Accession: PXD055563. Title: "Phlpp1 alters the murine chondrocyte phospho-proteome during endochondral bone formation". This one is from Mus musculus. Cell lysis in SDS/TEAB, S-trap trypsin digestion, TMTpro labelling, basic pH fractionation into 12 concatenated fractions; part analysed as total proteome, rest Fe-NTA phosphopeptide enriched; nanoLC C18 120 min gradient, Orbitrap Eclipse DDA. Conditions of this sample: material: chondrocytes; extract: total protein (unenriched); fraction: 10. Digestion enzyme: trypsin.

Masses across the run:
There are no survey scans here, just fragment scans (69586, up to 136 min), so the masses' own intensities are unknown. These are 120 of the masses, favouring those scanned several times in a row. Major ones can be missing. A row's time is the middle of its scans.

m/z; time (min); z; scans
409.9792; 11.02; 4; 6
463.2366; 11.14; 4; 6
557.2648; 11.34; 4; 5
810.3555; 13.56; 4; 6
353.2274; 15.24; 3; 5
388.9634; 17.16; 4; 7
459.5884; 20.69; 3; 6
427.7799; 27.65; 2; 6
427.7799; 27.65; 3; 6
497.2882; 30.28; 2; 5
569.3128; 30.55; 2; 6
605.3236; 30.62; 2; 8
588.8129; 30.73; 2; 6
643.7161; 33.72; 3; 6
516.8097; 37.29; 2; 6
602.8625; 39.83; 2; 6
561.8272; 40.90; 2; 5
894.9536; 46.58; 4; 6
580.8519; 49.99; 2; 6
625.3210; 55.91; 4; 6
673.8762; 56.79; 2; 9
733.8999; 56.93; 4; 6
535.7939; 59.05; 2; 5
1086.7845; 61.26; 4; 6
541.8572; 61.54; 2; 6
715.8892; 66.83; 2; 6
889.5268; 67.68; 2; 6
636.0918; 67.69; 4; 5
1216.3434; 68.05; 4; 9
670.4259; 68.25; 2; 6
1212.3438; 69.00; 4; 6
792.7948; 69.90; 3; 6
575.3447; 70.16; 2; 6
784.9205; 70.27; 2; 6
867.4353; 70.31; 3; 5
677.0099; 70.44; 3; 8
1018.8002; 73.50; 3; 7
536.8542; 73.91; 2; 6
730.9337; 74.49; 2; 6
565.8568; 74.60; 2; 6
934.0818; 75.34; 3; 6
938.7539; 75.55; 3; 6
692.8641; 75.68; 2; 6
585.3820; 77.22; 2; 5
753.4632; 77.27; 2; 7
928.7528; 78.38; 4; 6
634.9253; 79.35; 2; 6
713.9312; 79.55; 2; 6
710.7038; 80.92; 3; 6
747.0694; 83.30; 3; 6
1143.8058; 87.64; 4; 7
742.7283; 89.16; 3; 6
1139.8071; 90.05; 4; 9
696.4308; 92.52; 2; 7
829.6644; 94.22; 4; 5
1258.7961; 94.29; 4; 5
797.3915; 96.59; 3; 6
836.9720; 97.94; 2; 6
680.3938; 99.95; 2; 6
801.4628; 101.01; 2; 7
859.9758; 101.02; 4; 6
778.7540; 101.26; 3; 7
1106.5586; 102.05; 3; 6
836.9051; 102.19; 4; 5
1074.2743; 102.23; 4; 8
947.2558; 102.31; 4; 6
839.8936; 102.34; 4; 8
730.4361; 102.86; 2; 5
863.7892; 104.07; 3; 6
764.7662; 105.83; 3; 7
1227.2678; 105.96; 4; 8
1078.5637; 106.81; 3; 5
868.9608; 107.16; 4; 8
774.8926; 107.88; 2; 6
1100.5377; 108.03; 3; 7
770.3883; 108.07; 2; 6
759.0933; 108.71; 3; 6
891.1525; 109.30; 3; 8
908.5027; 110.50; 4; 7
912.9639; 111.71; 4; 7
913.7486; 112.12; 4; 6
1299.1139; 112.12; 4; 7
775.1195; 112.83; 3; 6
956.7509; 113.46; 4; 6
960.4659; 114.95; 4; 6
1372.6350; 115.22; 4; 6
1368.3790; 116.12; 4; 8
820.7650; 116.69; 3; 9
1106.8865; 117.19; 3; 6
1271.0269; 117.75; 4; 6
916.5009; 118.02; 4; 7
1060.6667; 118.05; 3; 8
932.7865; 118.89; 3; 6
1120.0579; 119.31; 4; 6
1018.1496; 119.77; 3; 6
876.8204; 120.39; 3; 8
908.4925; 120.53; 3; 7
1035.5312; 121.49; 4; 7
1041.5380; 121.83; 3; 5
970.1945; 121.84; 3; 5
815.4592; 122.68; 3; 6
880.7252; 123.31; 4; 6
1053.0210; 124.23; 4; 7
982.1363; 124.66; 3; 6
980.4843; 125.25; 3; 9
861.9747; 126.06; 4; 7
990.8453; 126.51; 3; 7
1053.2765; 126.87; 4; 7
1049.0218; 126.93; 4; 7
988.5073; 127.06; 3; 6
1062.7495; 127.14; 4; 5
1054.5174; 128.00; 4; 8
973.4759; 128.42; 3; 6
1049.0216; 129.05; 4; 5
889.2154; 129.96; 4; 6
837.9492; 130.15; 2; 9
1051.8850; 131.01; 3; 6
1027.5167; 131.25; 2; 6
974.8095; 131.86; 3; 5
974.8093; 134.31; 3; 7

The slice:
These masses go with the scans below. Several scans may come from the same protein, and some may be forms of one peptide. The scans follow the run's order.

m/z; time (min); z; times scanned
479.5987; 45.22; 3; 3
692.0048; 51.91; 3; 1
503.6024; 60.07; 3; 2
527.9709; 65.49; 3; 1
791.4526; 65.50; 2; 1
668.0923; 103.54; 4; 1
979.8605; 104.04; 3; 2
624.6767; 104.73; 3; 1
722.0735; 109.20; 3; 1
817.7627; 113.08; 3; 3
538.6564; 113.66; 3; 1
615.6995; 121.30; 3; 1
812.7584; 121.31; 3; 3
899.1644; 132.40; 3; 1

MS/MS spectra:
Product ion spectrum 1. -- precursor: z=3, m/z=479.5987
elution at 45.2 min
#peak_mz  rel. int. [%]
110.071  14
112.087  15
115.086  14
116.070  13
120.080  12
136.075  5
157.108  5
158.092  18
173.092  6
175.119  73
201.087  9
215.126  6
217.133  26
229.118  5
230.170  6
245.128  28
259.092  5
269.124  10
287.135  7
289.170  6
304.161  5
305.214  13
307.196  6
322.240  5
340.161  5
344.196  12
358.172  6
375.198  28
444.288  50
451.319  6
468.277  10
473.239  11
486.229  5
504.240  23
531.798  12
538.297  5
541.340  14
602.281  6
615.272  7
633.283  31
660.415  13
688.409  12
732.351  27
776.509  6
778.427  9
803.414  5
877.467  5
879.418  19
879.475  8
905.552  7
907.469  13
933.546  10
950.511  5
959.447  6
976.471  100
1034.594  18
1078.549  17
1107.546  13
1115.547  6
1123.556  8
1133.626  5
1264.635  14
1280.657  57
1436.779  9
Assignment: [TMTpro]-RPFVEEAER [0.99]
Source protein: Transcription factor SOX-17 (Sox17, Q61473) (or a close relative)
Fragment assignments:
  175.119 y1 +R
  304.161 y2 +E
  375.198 y3 +A
  504.240 y4 +E
  633.283 y5 +E
  732.351 y6 +V
  879.418 y7 +F
  976.471 y8 +P
  933.546 b5
  531.798 b6++ +E
  1133.626 b7 +A
  157.108 y1-H2O
  158.092 y1-NH3
  287.135 y2-NH3
  358.172 y3-NH3
  486.229 y4-H2O
  615.272 y5-H2O
  959.447 y8-NH3
  541.340 b2-NH3
  688.409 b3-NH3
  905.552 a5
  1436.779 p
  173.092 internal EA-CO
  201.087 internal EA
  217.133 internal PF-CO
  229.118 internal VE
  245.128 internal PF
  259.092 internal EE
  344.196 internal PFV
  473.239 internal PFVE
  602.281 internal PFVEE
  112.087 Imm-R-NH3
  120.080 Imm-F
  305.214 tag ion

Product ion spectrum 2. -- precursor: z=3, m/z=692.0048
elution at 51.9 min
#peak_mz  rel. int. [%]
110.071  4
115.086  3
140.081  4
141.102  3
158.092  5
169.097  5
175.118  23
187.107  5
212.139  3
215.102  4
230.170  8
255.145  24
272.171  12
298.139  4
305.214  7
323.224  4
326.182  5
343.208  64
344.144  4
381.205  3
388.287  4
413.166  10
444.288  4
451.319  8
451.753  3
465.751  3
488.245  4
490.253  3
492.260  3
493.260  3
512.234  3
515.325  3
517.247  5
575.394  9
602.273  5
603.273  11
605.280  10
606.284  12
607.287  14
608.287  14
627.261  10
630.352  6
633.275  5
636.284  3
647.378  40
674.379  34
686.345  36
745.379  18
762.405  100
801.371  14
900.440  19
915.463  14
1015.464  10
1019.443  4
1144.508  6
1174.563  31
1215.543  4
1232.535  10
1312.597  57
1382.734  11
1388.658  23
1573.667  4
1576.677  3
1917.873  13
Assignment: [TMTpro]-RADDPAEDVDVEDAPR [0.99]
Source protein: Histone-lysine N-methyltransferase NSD2 (Nsd2, Q8BVE8)
Fragment assignments:
  175.118 y1 +R
  272.171 y2 +P
  343.208 y3 +A
  686.345 y6 +VED
  801.371 y7 +D
  900.440 y8 +V
  1015.464 y9 +D
  1144.508 y10 +E
  1215.543 y11 +A
  1312.597 y12 +P
  647.378 b3 +[TMTpro]-RAD
  762.405 b4 +D
  465.751 b6++ +PA
  1174.563 b8 +ED
  1388.658 b10 +VD
  158.092 y1-NH3
  255.145 y2-NH3
  326.182 y3-NH3
  515.325 b2-NH3
  630.352 b3-NH3
  745.379 b4-NH3
  141.102 internal PA-CO
  169.097 internal PA
  187.107 internal DV-CO
  215.102 internal DV
  298.139 internal PAE
  344.144 internal EDV
  413.166 internal DPAE
  512.234 internal PAEDV
  627.261 internal PAEDVD
  305.214 tag ion

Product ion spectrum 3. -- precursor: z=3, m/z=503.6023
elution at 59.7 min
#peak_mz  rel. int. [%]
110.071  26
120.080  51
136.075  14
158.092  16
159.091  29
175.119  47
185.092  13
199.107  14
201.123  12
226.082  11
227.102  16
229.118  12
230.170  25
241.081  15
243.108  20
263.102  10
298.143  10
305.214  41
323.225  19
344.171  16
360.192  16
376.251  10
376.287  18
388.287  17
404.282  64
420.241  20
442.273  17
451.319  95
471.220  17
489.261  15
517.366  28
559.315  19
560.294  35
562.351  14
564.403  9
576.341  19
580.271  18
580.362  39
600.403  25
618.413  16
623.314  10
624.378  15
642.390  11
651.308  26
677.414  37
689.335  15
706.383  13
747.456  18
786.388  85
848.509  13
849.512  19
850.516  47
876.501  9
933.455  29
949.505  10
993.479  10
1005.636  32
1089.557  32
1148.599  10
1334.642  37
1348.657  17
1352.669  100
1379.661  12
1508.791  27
Assignment: [TMTpro]-DRFPEAQWR [0.99]
Source protein: Conserved oligomeric Golgi complex subunit 8 (Cog8, Q9JJA2)
Fragment assignments:
  175.119 y1 +R
  489.261 y3 +QW
  560.294 y4 +A
  689.335 y5 +E
  786.388 y6 +P
  933.455 y7 +F
  1089.557 y8 +R
  420.241 b1 +[TMTpro]-D
  576.341 b2 +R
  949.505 b5 +FPE
  1148.599 b7 +AQ
  158.092 y1-NH3
  344.171 y2-NH3
  559.315 b2-NH3
  706.383 b3-NH3
  1508.791 p
  120.080 Imm-F
  159.091 Imm-W
  305.214 tag ion

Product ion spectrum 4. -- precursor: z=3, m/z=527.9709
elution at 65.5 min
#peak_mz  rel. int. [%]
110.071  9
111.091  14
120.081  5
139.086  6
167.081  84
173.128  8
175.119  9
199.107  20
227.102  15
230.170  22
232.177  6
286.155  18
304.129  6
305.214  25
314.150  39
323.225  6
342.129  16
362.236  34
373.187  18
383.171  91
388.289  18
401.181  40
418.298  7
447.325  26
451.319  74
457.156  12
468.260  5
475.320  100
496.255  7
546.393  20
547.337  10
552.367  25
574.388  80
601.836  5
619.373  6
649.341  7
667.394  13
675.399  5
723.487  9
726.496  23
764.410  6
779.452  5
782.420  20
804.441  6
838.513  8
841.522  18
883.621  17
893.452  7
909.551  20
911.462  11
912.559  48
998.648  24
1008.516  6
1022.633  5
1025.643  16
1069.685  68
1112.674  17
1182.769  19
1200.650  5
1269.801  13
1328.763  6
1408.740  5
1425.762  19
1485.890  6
Assignment: [TMTpro]-GLVPEDDTK[TMTpro] [0.99]
Source protein: Splicing factor 3A subunit 1 (Sf3a1, Q8K4Z5)
Fragment assignments:
  451.319 y1 +K[TMTpro]
  552.367 y2 +T
  667.394 y3 +D
  782.420 y4 +D
  911.462 y5 +E
  1008.516 y6 +P
  362.236 b1 +[TMTpro]-G
  475.320 b2 +L
  574.388 b3 +V
  764.410 y4-H2O
  893.452 y5-H2O
  601.836 y8-H2O++
  447.325 a2
  546.393 a3
  342.129 internal PED
  457.156 internal PEDD
  305.214 tag ion

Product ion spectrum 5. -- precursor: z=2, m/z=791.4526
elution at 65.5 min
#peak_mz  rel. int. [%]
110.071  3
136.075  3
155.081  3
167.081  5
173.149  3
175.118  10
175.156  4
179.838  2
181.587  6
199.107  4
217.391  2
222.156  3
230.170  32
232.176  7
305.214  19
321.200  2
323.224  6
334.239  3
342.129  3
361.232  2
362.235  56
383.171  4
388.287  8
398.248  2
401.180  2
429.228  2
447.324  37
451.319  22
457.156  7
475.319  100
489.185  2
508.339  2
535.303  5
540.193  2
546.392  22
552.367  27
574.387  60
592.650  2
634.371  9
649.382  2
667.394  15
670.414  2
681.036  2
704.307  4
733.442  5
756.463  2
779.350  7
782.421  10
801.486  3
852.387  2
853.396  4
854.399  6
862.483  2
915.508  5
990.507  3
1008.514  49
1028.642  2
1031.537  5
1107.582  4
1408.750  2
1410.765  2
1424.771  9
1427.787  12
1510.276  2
Same neutral mass as scan 4, in a different charge state and at about the same time. The peaks in common include scan 4's b1, b2, b3, y1, y2, y3, y4 and y6.
Assignment: [TMTpro]-GLVPEDDTK[TMTpro] [0.99]
Source protein: Splicing factor 3A subunit 1 (Sf3a1, Q8K4Z5)
Fragment assignments:
  451.319 y1 +K[TMTpro]
  552.367 y2 +T
  667.394 y3 +D
  782.421 y4 +D
  1008.514 y6 +PE
  1107.582 y7 +V
  362.235 b1 +[TMTpro]-G
  475.319 b2 +L
  574.387 b3 +V
  915.508 b6 +PED
  649.382 y3-H2O
  990.507 y6-H2O
  334.239 a1
  447.324 a2
  546.392 a3
  342.129 internal PED
  457.156 internal PEDD
  305.214 tag ion

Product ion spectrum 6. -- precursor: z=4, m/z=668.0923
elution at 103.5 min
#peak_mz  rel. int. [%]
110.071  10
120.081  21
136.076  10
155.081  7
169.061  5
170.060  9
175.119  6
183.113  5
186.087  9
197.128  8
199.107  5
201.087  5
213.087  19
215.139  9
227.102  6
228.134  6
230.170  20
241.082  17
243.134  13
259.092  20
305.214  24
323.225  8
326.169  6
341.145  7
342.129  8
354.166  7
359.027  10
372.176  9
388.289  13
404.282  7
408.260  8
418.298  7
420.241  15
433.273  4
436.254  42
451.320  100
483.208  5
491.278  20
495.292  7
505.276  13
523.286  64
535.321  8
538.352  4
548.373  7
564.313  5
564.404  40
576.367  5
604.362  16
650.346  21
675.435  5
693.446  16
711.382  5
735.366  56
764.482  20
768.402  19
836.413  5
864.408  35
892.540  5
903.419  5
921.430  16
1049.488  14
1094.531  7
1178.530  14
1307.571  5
Assignment: [TMTpro]-MSPDEGQEELEEVQAELK[TMTpro] [0.99]
Source protein: Putative divalent cation/proton antiporter TMEM165 (Tmem165, P52875)
Fragment assignments:
  451.320 y1 +K[TMTpro]
  564.404 y2 +L
  693.446 y3 +E
  764.482 y4 +A
  892.540 y5 +Q
  436.254 b1 +[TMTpro]-M
  523.286 b2 +S
  735.366 b4 +PD
  864.408 b5 +E
  921.430 b6 +G
  1049.488 b7 +Q
  1178.530 b8 +E
  1307.571 b9 +E
  675.435 y3-H2O
  505.276 b2-H2O
  903.419 b6-H2O
  408.260 a1
  495.292 a2
  836.413 a5
  186.087 internal GQ
  201.087 internal AE
  213.087 internal PD
  215.139 internal EL-CO
  228.134 internal VQ
  241.082 internal EE-H2O
  243.134 internal EL
  259.092 internal EE
  342.129 internal PDE
  354.166 internal EEL-H2O
  372.176 internal EEL
  305.214 tag ion

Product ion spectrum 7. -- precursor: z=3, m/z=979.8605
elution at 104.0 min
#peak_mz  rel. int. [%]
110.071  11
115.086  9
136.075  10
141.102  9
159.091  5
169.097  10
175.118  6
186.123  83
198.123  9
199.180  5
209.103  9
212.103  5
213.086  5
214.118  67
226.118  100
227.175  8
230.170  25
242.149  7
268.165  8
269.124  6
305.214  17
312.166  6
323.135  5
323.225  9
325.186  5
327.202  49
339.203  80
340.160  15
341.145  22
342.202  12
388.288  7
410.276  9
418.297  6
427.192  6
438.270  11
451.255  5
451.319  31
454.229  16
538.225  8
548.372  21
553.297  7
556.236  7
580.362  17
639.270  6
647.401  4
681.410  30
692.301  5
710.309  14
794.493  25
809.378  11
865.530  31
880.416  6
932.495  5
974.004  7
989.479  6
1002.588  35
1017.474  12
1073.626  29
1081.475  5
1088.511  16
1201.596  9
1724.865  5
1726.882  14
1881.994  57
Assignment: NVLLDPQLVP[Oxidation]GGGASEMAVAHALTEK[TMTpro] [0.65]; else NVLLDPQLVPGGGASEM[Oxidation]AVAHALTEK[TMTpro] [0.20]
Too few site-determining ions to place the modification firmly.
Source protein: T-complex protein 1 subunit gamma (Cct3, P80318)
Fragment assignments for the first candidate:
  451.319 y1 +K[TMTpro]
  580.362 y2 +E
  681.410 y3 +T
  794.493 y4 +L
  865.530 y5 +A
  1002.588 y6 +H
  1073.626 y7 +A
  214.118 b2 +NV
  327.202 b3 +L
  186.123 a2
  242.149 internal AVA
  339.203 internal PQL
  341.145 internal DPQ
  342.202 internal LLD
  438.270 internal PQLV
  454.229 internal LDPQ
  110.071 Imm-H
  305.214 tag ion

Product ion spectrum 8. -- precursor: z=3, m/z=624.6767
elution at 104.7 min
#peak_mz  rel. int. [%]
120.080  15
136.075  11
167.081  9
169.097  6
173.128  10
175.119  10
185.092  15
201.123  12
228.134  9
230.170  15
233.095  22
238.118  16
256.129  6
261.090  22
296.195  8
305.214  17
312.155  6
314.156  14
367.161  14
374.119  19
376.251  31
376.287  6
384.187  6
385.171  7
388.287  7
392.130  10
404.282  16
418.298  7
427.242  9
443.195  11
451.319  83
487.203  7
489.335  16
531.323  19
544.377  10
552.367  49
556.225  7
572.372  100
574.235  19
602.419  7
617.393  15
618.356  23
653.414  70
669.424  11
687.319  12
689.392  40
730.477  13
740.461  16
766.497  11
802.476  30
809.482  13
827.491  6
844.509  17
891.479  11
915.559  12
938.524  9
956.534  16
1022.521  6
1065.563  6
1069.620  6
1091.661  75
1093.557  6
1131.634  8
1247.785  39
Assignment: EMMLSIINSSITTK[TMTpro] [0.90]
Source protein: T-complex protein 1 subunit gamma (Cct3, P80318)
Fragment assignments:
  451.319 y1 +K[TMTpro]
  552.367 y2 +T
  653.414 y3 +T
  766.497 y4 +I
  261.090 b2 +EM
  392.130 b3 +M
  374.119 b3-H2O
  487.203 b4-H2O
  574.235 b5-H2O
  687.319 b6-H2O
  233.095 a2
  305.214 tag ion

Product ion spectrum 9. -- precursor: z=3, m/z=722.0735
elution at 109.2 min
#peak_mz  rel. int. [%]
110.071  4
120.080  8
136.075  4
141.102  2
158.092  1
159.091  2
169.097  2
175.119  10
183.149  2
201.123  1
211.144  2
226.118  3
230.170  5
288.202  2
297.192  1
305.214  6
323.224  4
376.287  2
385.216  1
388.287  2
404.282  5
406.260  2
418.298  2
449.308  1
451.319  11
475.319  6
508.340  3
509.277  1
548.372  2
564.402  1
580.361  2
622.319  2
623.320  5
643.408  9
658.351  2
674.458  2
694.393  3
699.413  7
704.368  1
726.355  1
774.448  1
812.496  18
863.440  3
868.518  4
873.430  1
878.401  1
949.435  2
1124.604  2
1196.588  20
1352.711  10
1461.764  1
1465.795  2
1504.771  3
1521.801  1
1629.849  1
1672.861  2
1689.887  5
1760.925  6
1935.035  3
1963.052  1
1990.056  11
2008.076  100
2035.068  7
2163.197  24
Assignment: [TMTpro]-VAPAPAGVFTDIPISNIR + a sodium ion in place of a proton (+21.982 Da) (site open) [0.40]
Source protein: Dihydrolipoyllysine-residue acetyltransferase component of pyruvate dehydrogenase complex, mitochondrial (Dlat, Q8BMF4), if the peptide is right
Fragment assignments:
  175.119 y1 +R
  288.202 y2 +I
  699.413 y6
  812.496 y7 +I
  1521.801 y14
  1689.887 y16 +PA
  1760.925 y17 +A
  404.282 b1 +[TMTpro]-V
  475.319 b2 +A
  643.408 b4 +PA
  868.518 b7 +PAG
  1352.711 b11
  1465.795 b12 +I
  158.092 y1-NH3
  385.216 y3-NH3
  704.368 y13-NH3++
  1504.771 y14-NH3
  1672.861 y16-NH3
  376.287 a1
  226.118 internal PAG
  120.080 Imm-F
  305.214 tag ion

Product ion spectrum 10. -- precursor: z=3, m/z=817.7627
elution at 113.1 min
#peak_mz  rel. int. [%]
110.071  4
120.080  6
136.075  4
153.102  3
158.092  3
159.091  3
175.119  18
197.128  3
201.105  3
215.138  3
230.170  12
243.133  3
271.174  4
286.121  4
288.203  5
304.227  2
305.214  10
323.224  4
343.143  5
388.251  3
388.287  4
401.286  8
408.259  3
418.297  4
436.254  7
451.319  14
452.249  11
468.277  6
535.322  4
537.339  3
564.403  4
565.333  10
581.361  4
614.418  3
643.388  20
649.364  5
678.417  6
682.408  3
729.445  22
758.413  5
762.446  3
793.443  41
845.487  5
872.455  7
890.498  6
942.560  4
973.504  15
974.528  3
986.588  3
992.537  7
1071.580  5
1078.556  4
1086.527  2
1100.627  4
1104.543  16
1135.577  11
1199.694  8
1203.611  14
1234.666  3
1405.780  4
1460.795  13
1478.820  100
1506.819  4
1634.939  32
Assignment: [TMTpro]-M[Oxidation]LLDPMGGIVMTNDGNAILR [0.99]
Source protein: T-complex protein 1 subunit gamma (Cct3, P80318)
Fragment assignments:
  175.119 y1 +R
  288.203 y2 +L
  401.286 y3 +I
  643.388 y6 +GNA
  758.413 y7 +D
  872.455 y8 +N
  973.504 y9 +T
  1104.543 y10 +M
  1203.611 y11 +V
  452.249 b1 +[TMTpro]-M[Oxidation]
  565.333 b2 +L
  678.417 b3 +L
  793.443 b4 +D
  890.498 b5 +P
  1078.556 b7 +MG
  1135.577 b8 +G
  158.092 y1-NH3
  271.174 y2-NH3
  1086.527 y10-H2O
  614.418 b3-CH4SO
  729.445 b4-CH4SO
  1071.580 b8-CH4SO
  537.339 a2
  286.121 internal PMG
  343.143 internal PMGG
  305.214 tag ion

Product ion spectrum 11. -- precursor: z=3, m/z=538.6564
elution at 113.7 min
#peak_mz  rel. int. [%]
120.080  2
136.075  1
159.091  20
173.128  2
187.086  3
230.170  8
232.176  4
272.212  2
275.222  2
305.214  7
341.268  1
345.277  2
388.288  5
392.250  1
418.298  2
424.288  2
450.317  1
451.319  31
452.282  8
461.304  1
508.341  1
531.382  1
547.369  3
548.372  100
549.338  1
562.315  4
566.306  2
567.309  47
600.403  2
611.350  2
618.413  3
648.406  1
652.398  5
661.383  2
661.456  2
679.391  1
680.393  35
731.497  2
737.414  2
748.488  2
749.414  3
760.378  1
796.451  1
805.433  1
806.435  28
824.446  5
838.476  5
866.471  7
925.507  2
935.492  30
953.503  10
Assignment: [TMTpro]-FDLWSLPK[TMTpro] [0.99]
Source protein: Ubiquitin carboxyl-terminal hydrolase 4 (Usp4, P35123)
Fragment assignments:
  451.319 y1 +K[TMTpro]
  548.372 y2 +P
  661.456 y3 +L
  748.488 y4 +S
  452.282 b1 +[TMTpro]-F
  567.309 b2 +D
  680.393 b3 +L
  866.471 b4 +W
  953.503 b5 +S
  935.492 b5-H2O
  424.288 a1
  652.398 a3
  838.476 a4
  925.507 a5
  120.080 Imm-F
  159.091 Imm-W
  305.214 tag ion

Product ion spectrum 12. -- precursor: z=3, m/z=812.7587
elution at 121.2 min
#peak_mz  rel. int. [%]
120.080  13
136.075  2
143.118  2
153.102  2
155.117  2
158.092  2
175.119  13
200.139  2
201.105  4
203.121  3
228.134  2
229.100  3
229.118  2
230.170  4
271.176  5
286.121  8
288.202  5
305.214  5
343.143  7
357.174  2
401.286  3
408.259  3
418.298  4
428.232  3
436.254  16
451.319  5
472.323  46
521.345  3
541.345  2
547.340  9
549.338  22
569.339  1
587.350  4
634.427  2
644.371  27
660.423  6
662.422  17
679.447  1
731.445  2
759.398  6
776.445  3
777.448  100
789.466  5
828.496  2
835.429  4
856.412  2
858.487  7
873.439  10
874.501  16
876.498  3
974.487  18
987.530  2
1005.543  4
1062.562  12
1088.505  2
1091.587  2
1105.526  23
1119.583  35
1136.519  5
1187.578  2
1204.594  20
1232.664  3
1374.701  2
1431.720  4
Relative to scan 10, the neutral mass is about 15.01 Da lighter. Recurring here: that scan's y1, y2 and y3.
Assignment: [TMTpro]-MLLDPMGGIVMTNDGN[Deamidated]AILR [0.99]
Source protein: T-complex protein 1 subunit gamma (Cct3, P80318)
Fragment assignments:
  175.119 y1 +R
  288.202 y2 +L
  401.286 y3 +I
  472.323 y4 +A
  587.350 y5 +N[Deamidated]
  644.371 y6 +G
  759.398 y7 +D
  873.439 y8 +N
  974.487 y9 +T
  1105.526 y10 +M
  1204.594 y11 +V
  1374.701 y13 +GI
  1431.720 y14 +G
  436.254 b1 +[TMTpro]-M
  549.338 b2 +L
  662.422 b3 +L
  777.448 b4 +D
  874.501 b5 +P
  1005.543 b6 +M
  1062.562 b7 +G
  1119.583 b8 +G
  1232.664 b9 +I
  158.092 y1-NH3
  271.176 y2-NH3
  856.412 y8-NH3
  1088.505 y10-NH3
  1187.578 y11-NH3
  987.530 b6-H2O
  408.259 a1
  521.345 a2
  634.427 a3
  1091.587 a8
  201.105 internal PM-CO
  228.134 internal GGI
  229.100 internal PM
  229.118 internal LD
  286.121 internal PMG
  343.143 internal PMGG
  357.174 internal GN[Deamidated]AI
  305.214 tag ion

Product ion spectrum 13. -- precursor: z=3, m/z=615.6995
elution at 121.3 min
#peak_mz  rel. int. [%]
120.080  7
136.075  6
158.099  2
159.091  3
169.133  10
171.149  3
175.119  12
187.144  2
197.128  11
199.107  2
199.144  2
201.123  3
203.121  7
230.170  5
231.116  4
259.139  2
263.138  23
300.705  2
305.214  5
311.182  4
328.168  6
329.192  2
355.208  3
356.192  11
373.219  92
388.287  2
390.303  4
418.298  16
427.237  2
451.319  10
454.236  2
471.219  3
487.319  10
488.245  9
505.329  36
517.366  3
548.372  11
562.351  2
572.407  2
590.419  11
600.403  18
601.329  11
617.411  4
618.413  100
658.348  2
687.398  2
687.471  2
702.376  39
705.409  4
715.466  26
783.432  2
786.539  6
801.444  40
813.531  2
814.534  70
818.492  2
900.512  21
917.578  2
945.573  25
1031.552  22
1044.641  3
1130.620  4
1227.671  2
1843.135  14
Assignment: [TMTpro]-LSIPVMVVTLDPTR [0.99]
Source protein: Membralin (Tmem259, Q8CIV2)
Fragment assignments:
  175.119 y1 +R
  373.219 y3 +PT
  488.245 y4 +D
  601.329 y5 +L
  702.376 y6 +T
  801.444 y7 +V
  900.512 y8 +V
  1031.552 y9 +M
  1130.620 y10 +V
  1227.671 y11 +P
  418.298 b1 +[TMTpro]-L
  505.329 b2 +S
  618.413 b3 +I
  715.466 b4 +P
  814.534 b5 +V
  945.573 b6 +M
  1044.641 b7 +V
  259.139 y2-NH3
  355.208 y3-H2O
  356.192 y3-NH3
  471.219 y4-NH3
  783.432 y7-H2O
  487.319 b2-H2O
  600.403 b3-H2O
  390.303 a1
  590.419 a3
  687.471 a4
  786.539 a5
  917.578 a6
  169.133 internal PV-CO
  171.149 internal VV-CO
  197.128 internal PV
  199.107 internal PT
  199.144 internal VV
  201.123 internal SI
  203.121 internal VM-CO
  231.116 internal VM
  328.168 internal PVM
  427.237 internal PVMV
  305.214 tag ion

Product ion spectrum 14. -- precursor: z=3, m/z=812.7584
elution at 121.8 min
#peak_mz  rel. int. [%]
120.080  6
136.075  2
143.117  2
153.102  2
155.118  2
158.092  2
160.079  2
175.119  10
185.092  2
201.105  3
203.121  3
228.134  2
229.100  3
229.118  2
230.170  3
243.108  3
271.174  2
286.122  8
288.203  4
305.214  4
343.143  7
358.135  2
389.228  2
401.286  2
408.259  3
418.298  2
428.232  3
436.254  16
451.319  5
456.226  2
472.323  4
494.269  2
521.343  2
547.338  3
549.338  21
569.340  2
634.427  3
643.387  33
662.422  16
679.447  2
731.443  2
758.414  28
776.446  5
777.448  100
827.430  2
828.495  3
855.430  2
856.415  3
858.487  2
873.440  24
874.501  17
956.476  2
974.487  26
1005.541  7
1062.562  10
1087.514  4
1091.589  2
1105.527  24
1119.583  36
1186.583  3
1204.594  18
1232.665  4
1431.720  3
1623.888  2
The same precursor as scan 12. A modification may sit on another residue here, which would move the fragments between the two sites. Recurring here: that scan's y2, y3, y4, y8, y9, y10, y11 and y14.
Assignment: [TMTpro]-MLLDPMGGIVMTN[Deamidated]DGNAILR [0.99]
Source protein: T-complex protein 1 subunit gamma (Cct3, P80318)
Fragment assignments:
  175.119 y1 +R
  288.203 y2 +L
  401.286 y3 +I
  472.323 y4 +A
  643.387 y6 +GN
  758.414 y7 +D
  873.440 y8 +N[Deamidated]
  974.487 y9 +T
  1105.527 y10 +M
  1204.594 y11 +V
  1431.720 y14 +GGI
  436.254 b1 +[TMTpro]-M
  549.338 b2 +L
  662.422 b3 +L
  777.448 b4 +D
  874.501 b5 +P
  1005.541 b6 +M
  1062.562 b7 +G
  1119.583 b8 +G
  1232.665 b9 +I
  158.092 y1-NH3
  271.174 y2-NH3
  569.340 y5-NH3
  855.430 y8-H2O
  856.415 y8-NH3
  956.476 y9-H2O
  1087.514 y10-H2O
  1186.583 y11-H2O
  408.259 a1
  521.343 a2
  634.427 a3
  1091.589 a8
  201.105 internal PM-CO
  228.134 internal GGI
  229.100 internal PM
  229.118 internal LD
  243.108 internal GNA
  286.122 internal PMG
  343.143 internal PMGG
  358.135 internal DGNA
  456.226 internal PMGGI
  305.214 tag ion

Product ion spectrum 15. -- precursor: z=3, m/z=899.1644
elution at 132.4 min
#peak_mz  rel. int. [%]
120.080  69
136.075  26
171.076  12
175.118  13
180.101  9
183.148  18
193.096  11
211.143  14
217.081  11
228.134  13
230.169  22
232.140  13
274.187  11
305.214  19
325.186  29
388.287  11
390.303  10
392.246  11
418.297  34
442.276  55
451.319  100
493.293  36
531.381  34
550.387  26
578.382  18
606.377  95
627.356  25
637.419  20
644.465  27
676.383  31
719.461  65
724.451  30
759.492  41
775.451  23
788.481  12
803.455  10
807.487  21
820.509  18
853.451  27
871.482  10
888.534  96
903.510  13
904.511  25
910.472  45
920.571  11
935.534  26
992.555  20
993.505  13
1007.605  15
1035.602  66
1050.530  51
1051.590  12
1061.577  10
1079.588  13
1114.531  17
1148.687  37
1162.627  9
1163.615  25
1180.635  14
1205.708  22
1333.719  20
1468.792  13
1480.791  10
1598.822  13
Assignment: [TMTpro]-LLLDEFLGYDDILM[Oxidation]SSVK[TMTpro] [0.99]
Source protein: Membralin (Tmem259, Q8CIV2)
Fragment assignments:
  451.319 y1 +K[TMTpro]
  550.387 y2 +V
  637.419 y3 +S
  724.451 y4 +S
  871.482 y5 +M[Oxidation]
  418.297 b1 +[TMTpro]-L
  531.381 b2 +L
  644.465 b3 +L
  759.492 b4 +D
  888.534 b5 +E
  1035.602 b6 +F
  1148.687 b7 +L
  1205.708 b8 +G
  1598.822 b11 +YDD
  807.487 y5-CH4SO
  920.571 y6-CH4SO
  390.303 a1
  1007.605 a6
  120.080 Imm-F
  136.075 Imm-Y
  305.214 tag ion

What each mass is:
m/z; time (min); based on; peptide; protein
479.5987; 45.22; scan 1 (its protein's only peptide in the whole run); [TMTpro]-RPFVEEAER; Sox17 (or a close relative) (rests on one peptide)
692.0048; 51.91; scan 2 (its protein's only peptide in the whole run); [TMTpro]-RADDPAEDVDVEDAPR; Nsd2 (rests on one peptide)
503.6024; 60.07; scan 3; [TMTpro]-DRFPEAQWR; Cog8
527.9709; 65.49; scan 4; [TMTpro]-GLVPEDDTK[TMTpro]; Sf3a1
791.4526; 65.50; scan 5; [TMTpro]-GLVPEDDTK[TMTpro]; Sf3a1
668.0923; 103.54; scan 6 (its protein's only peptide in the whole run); [TMTpro]-MSPDEGQEELEEVQAELK[TMTpro]; Tmem165 (rests on one peptide)
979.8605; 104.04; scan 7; NVLLDPQLVP[Oxidation]GGGASEMAVAHALTEK[TMTpro] (site uncertain); Cct3
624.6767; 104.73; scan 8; EMMLSIINSSITTK[TMTpro]; Cct3
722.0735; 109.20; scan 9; [TMTpro]-VAPAPAGVFTDIPISNIR + a sodium ion in place of a proton (+21.982 Da) (site open) (only a guess); Dlat, if the peptide is right
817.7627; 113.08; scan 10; [TMTpro]-M[Oxidation]LLDPMGGIVMTNDGNAILR; Cct3
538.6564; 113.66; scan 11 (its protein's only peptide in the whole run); [TMTpro]-FDLWSLPK[TMTpro]; Usp4 (rests on one peptide)
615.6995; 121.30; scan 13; [TMTpro]-LSIPVMVVTLDPTR; Tmem259
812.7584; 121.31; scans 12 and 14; [TMTpro]-MLLDPMGGIVMTN[Deamidated]DGNAILR; Cct3
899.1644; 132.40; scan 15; [TMTpro]-LLLDEFLGYDDILM[Oxidation]SSVK[TMTpro]; Tmem259

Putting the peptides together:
- Scans 7, 8, 10, 12 and 14: 3 peptides of T-complex protein 1 subunit gamma (Cct3, P80318). These scans cover residues 49-68, 150-163 and 400-425 of its 545 residues.
- Scans 13 and 15: 2 peptides of Membralin (Tmem259, Q8CIV2). These scans cover residues 221-234 and 245-262 of its 574 residues.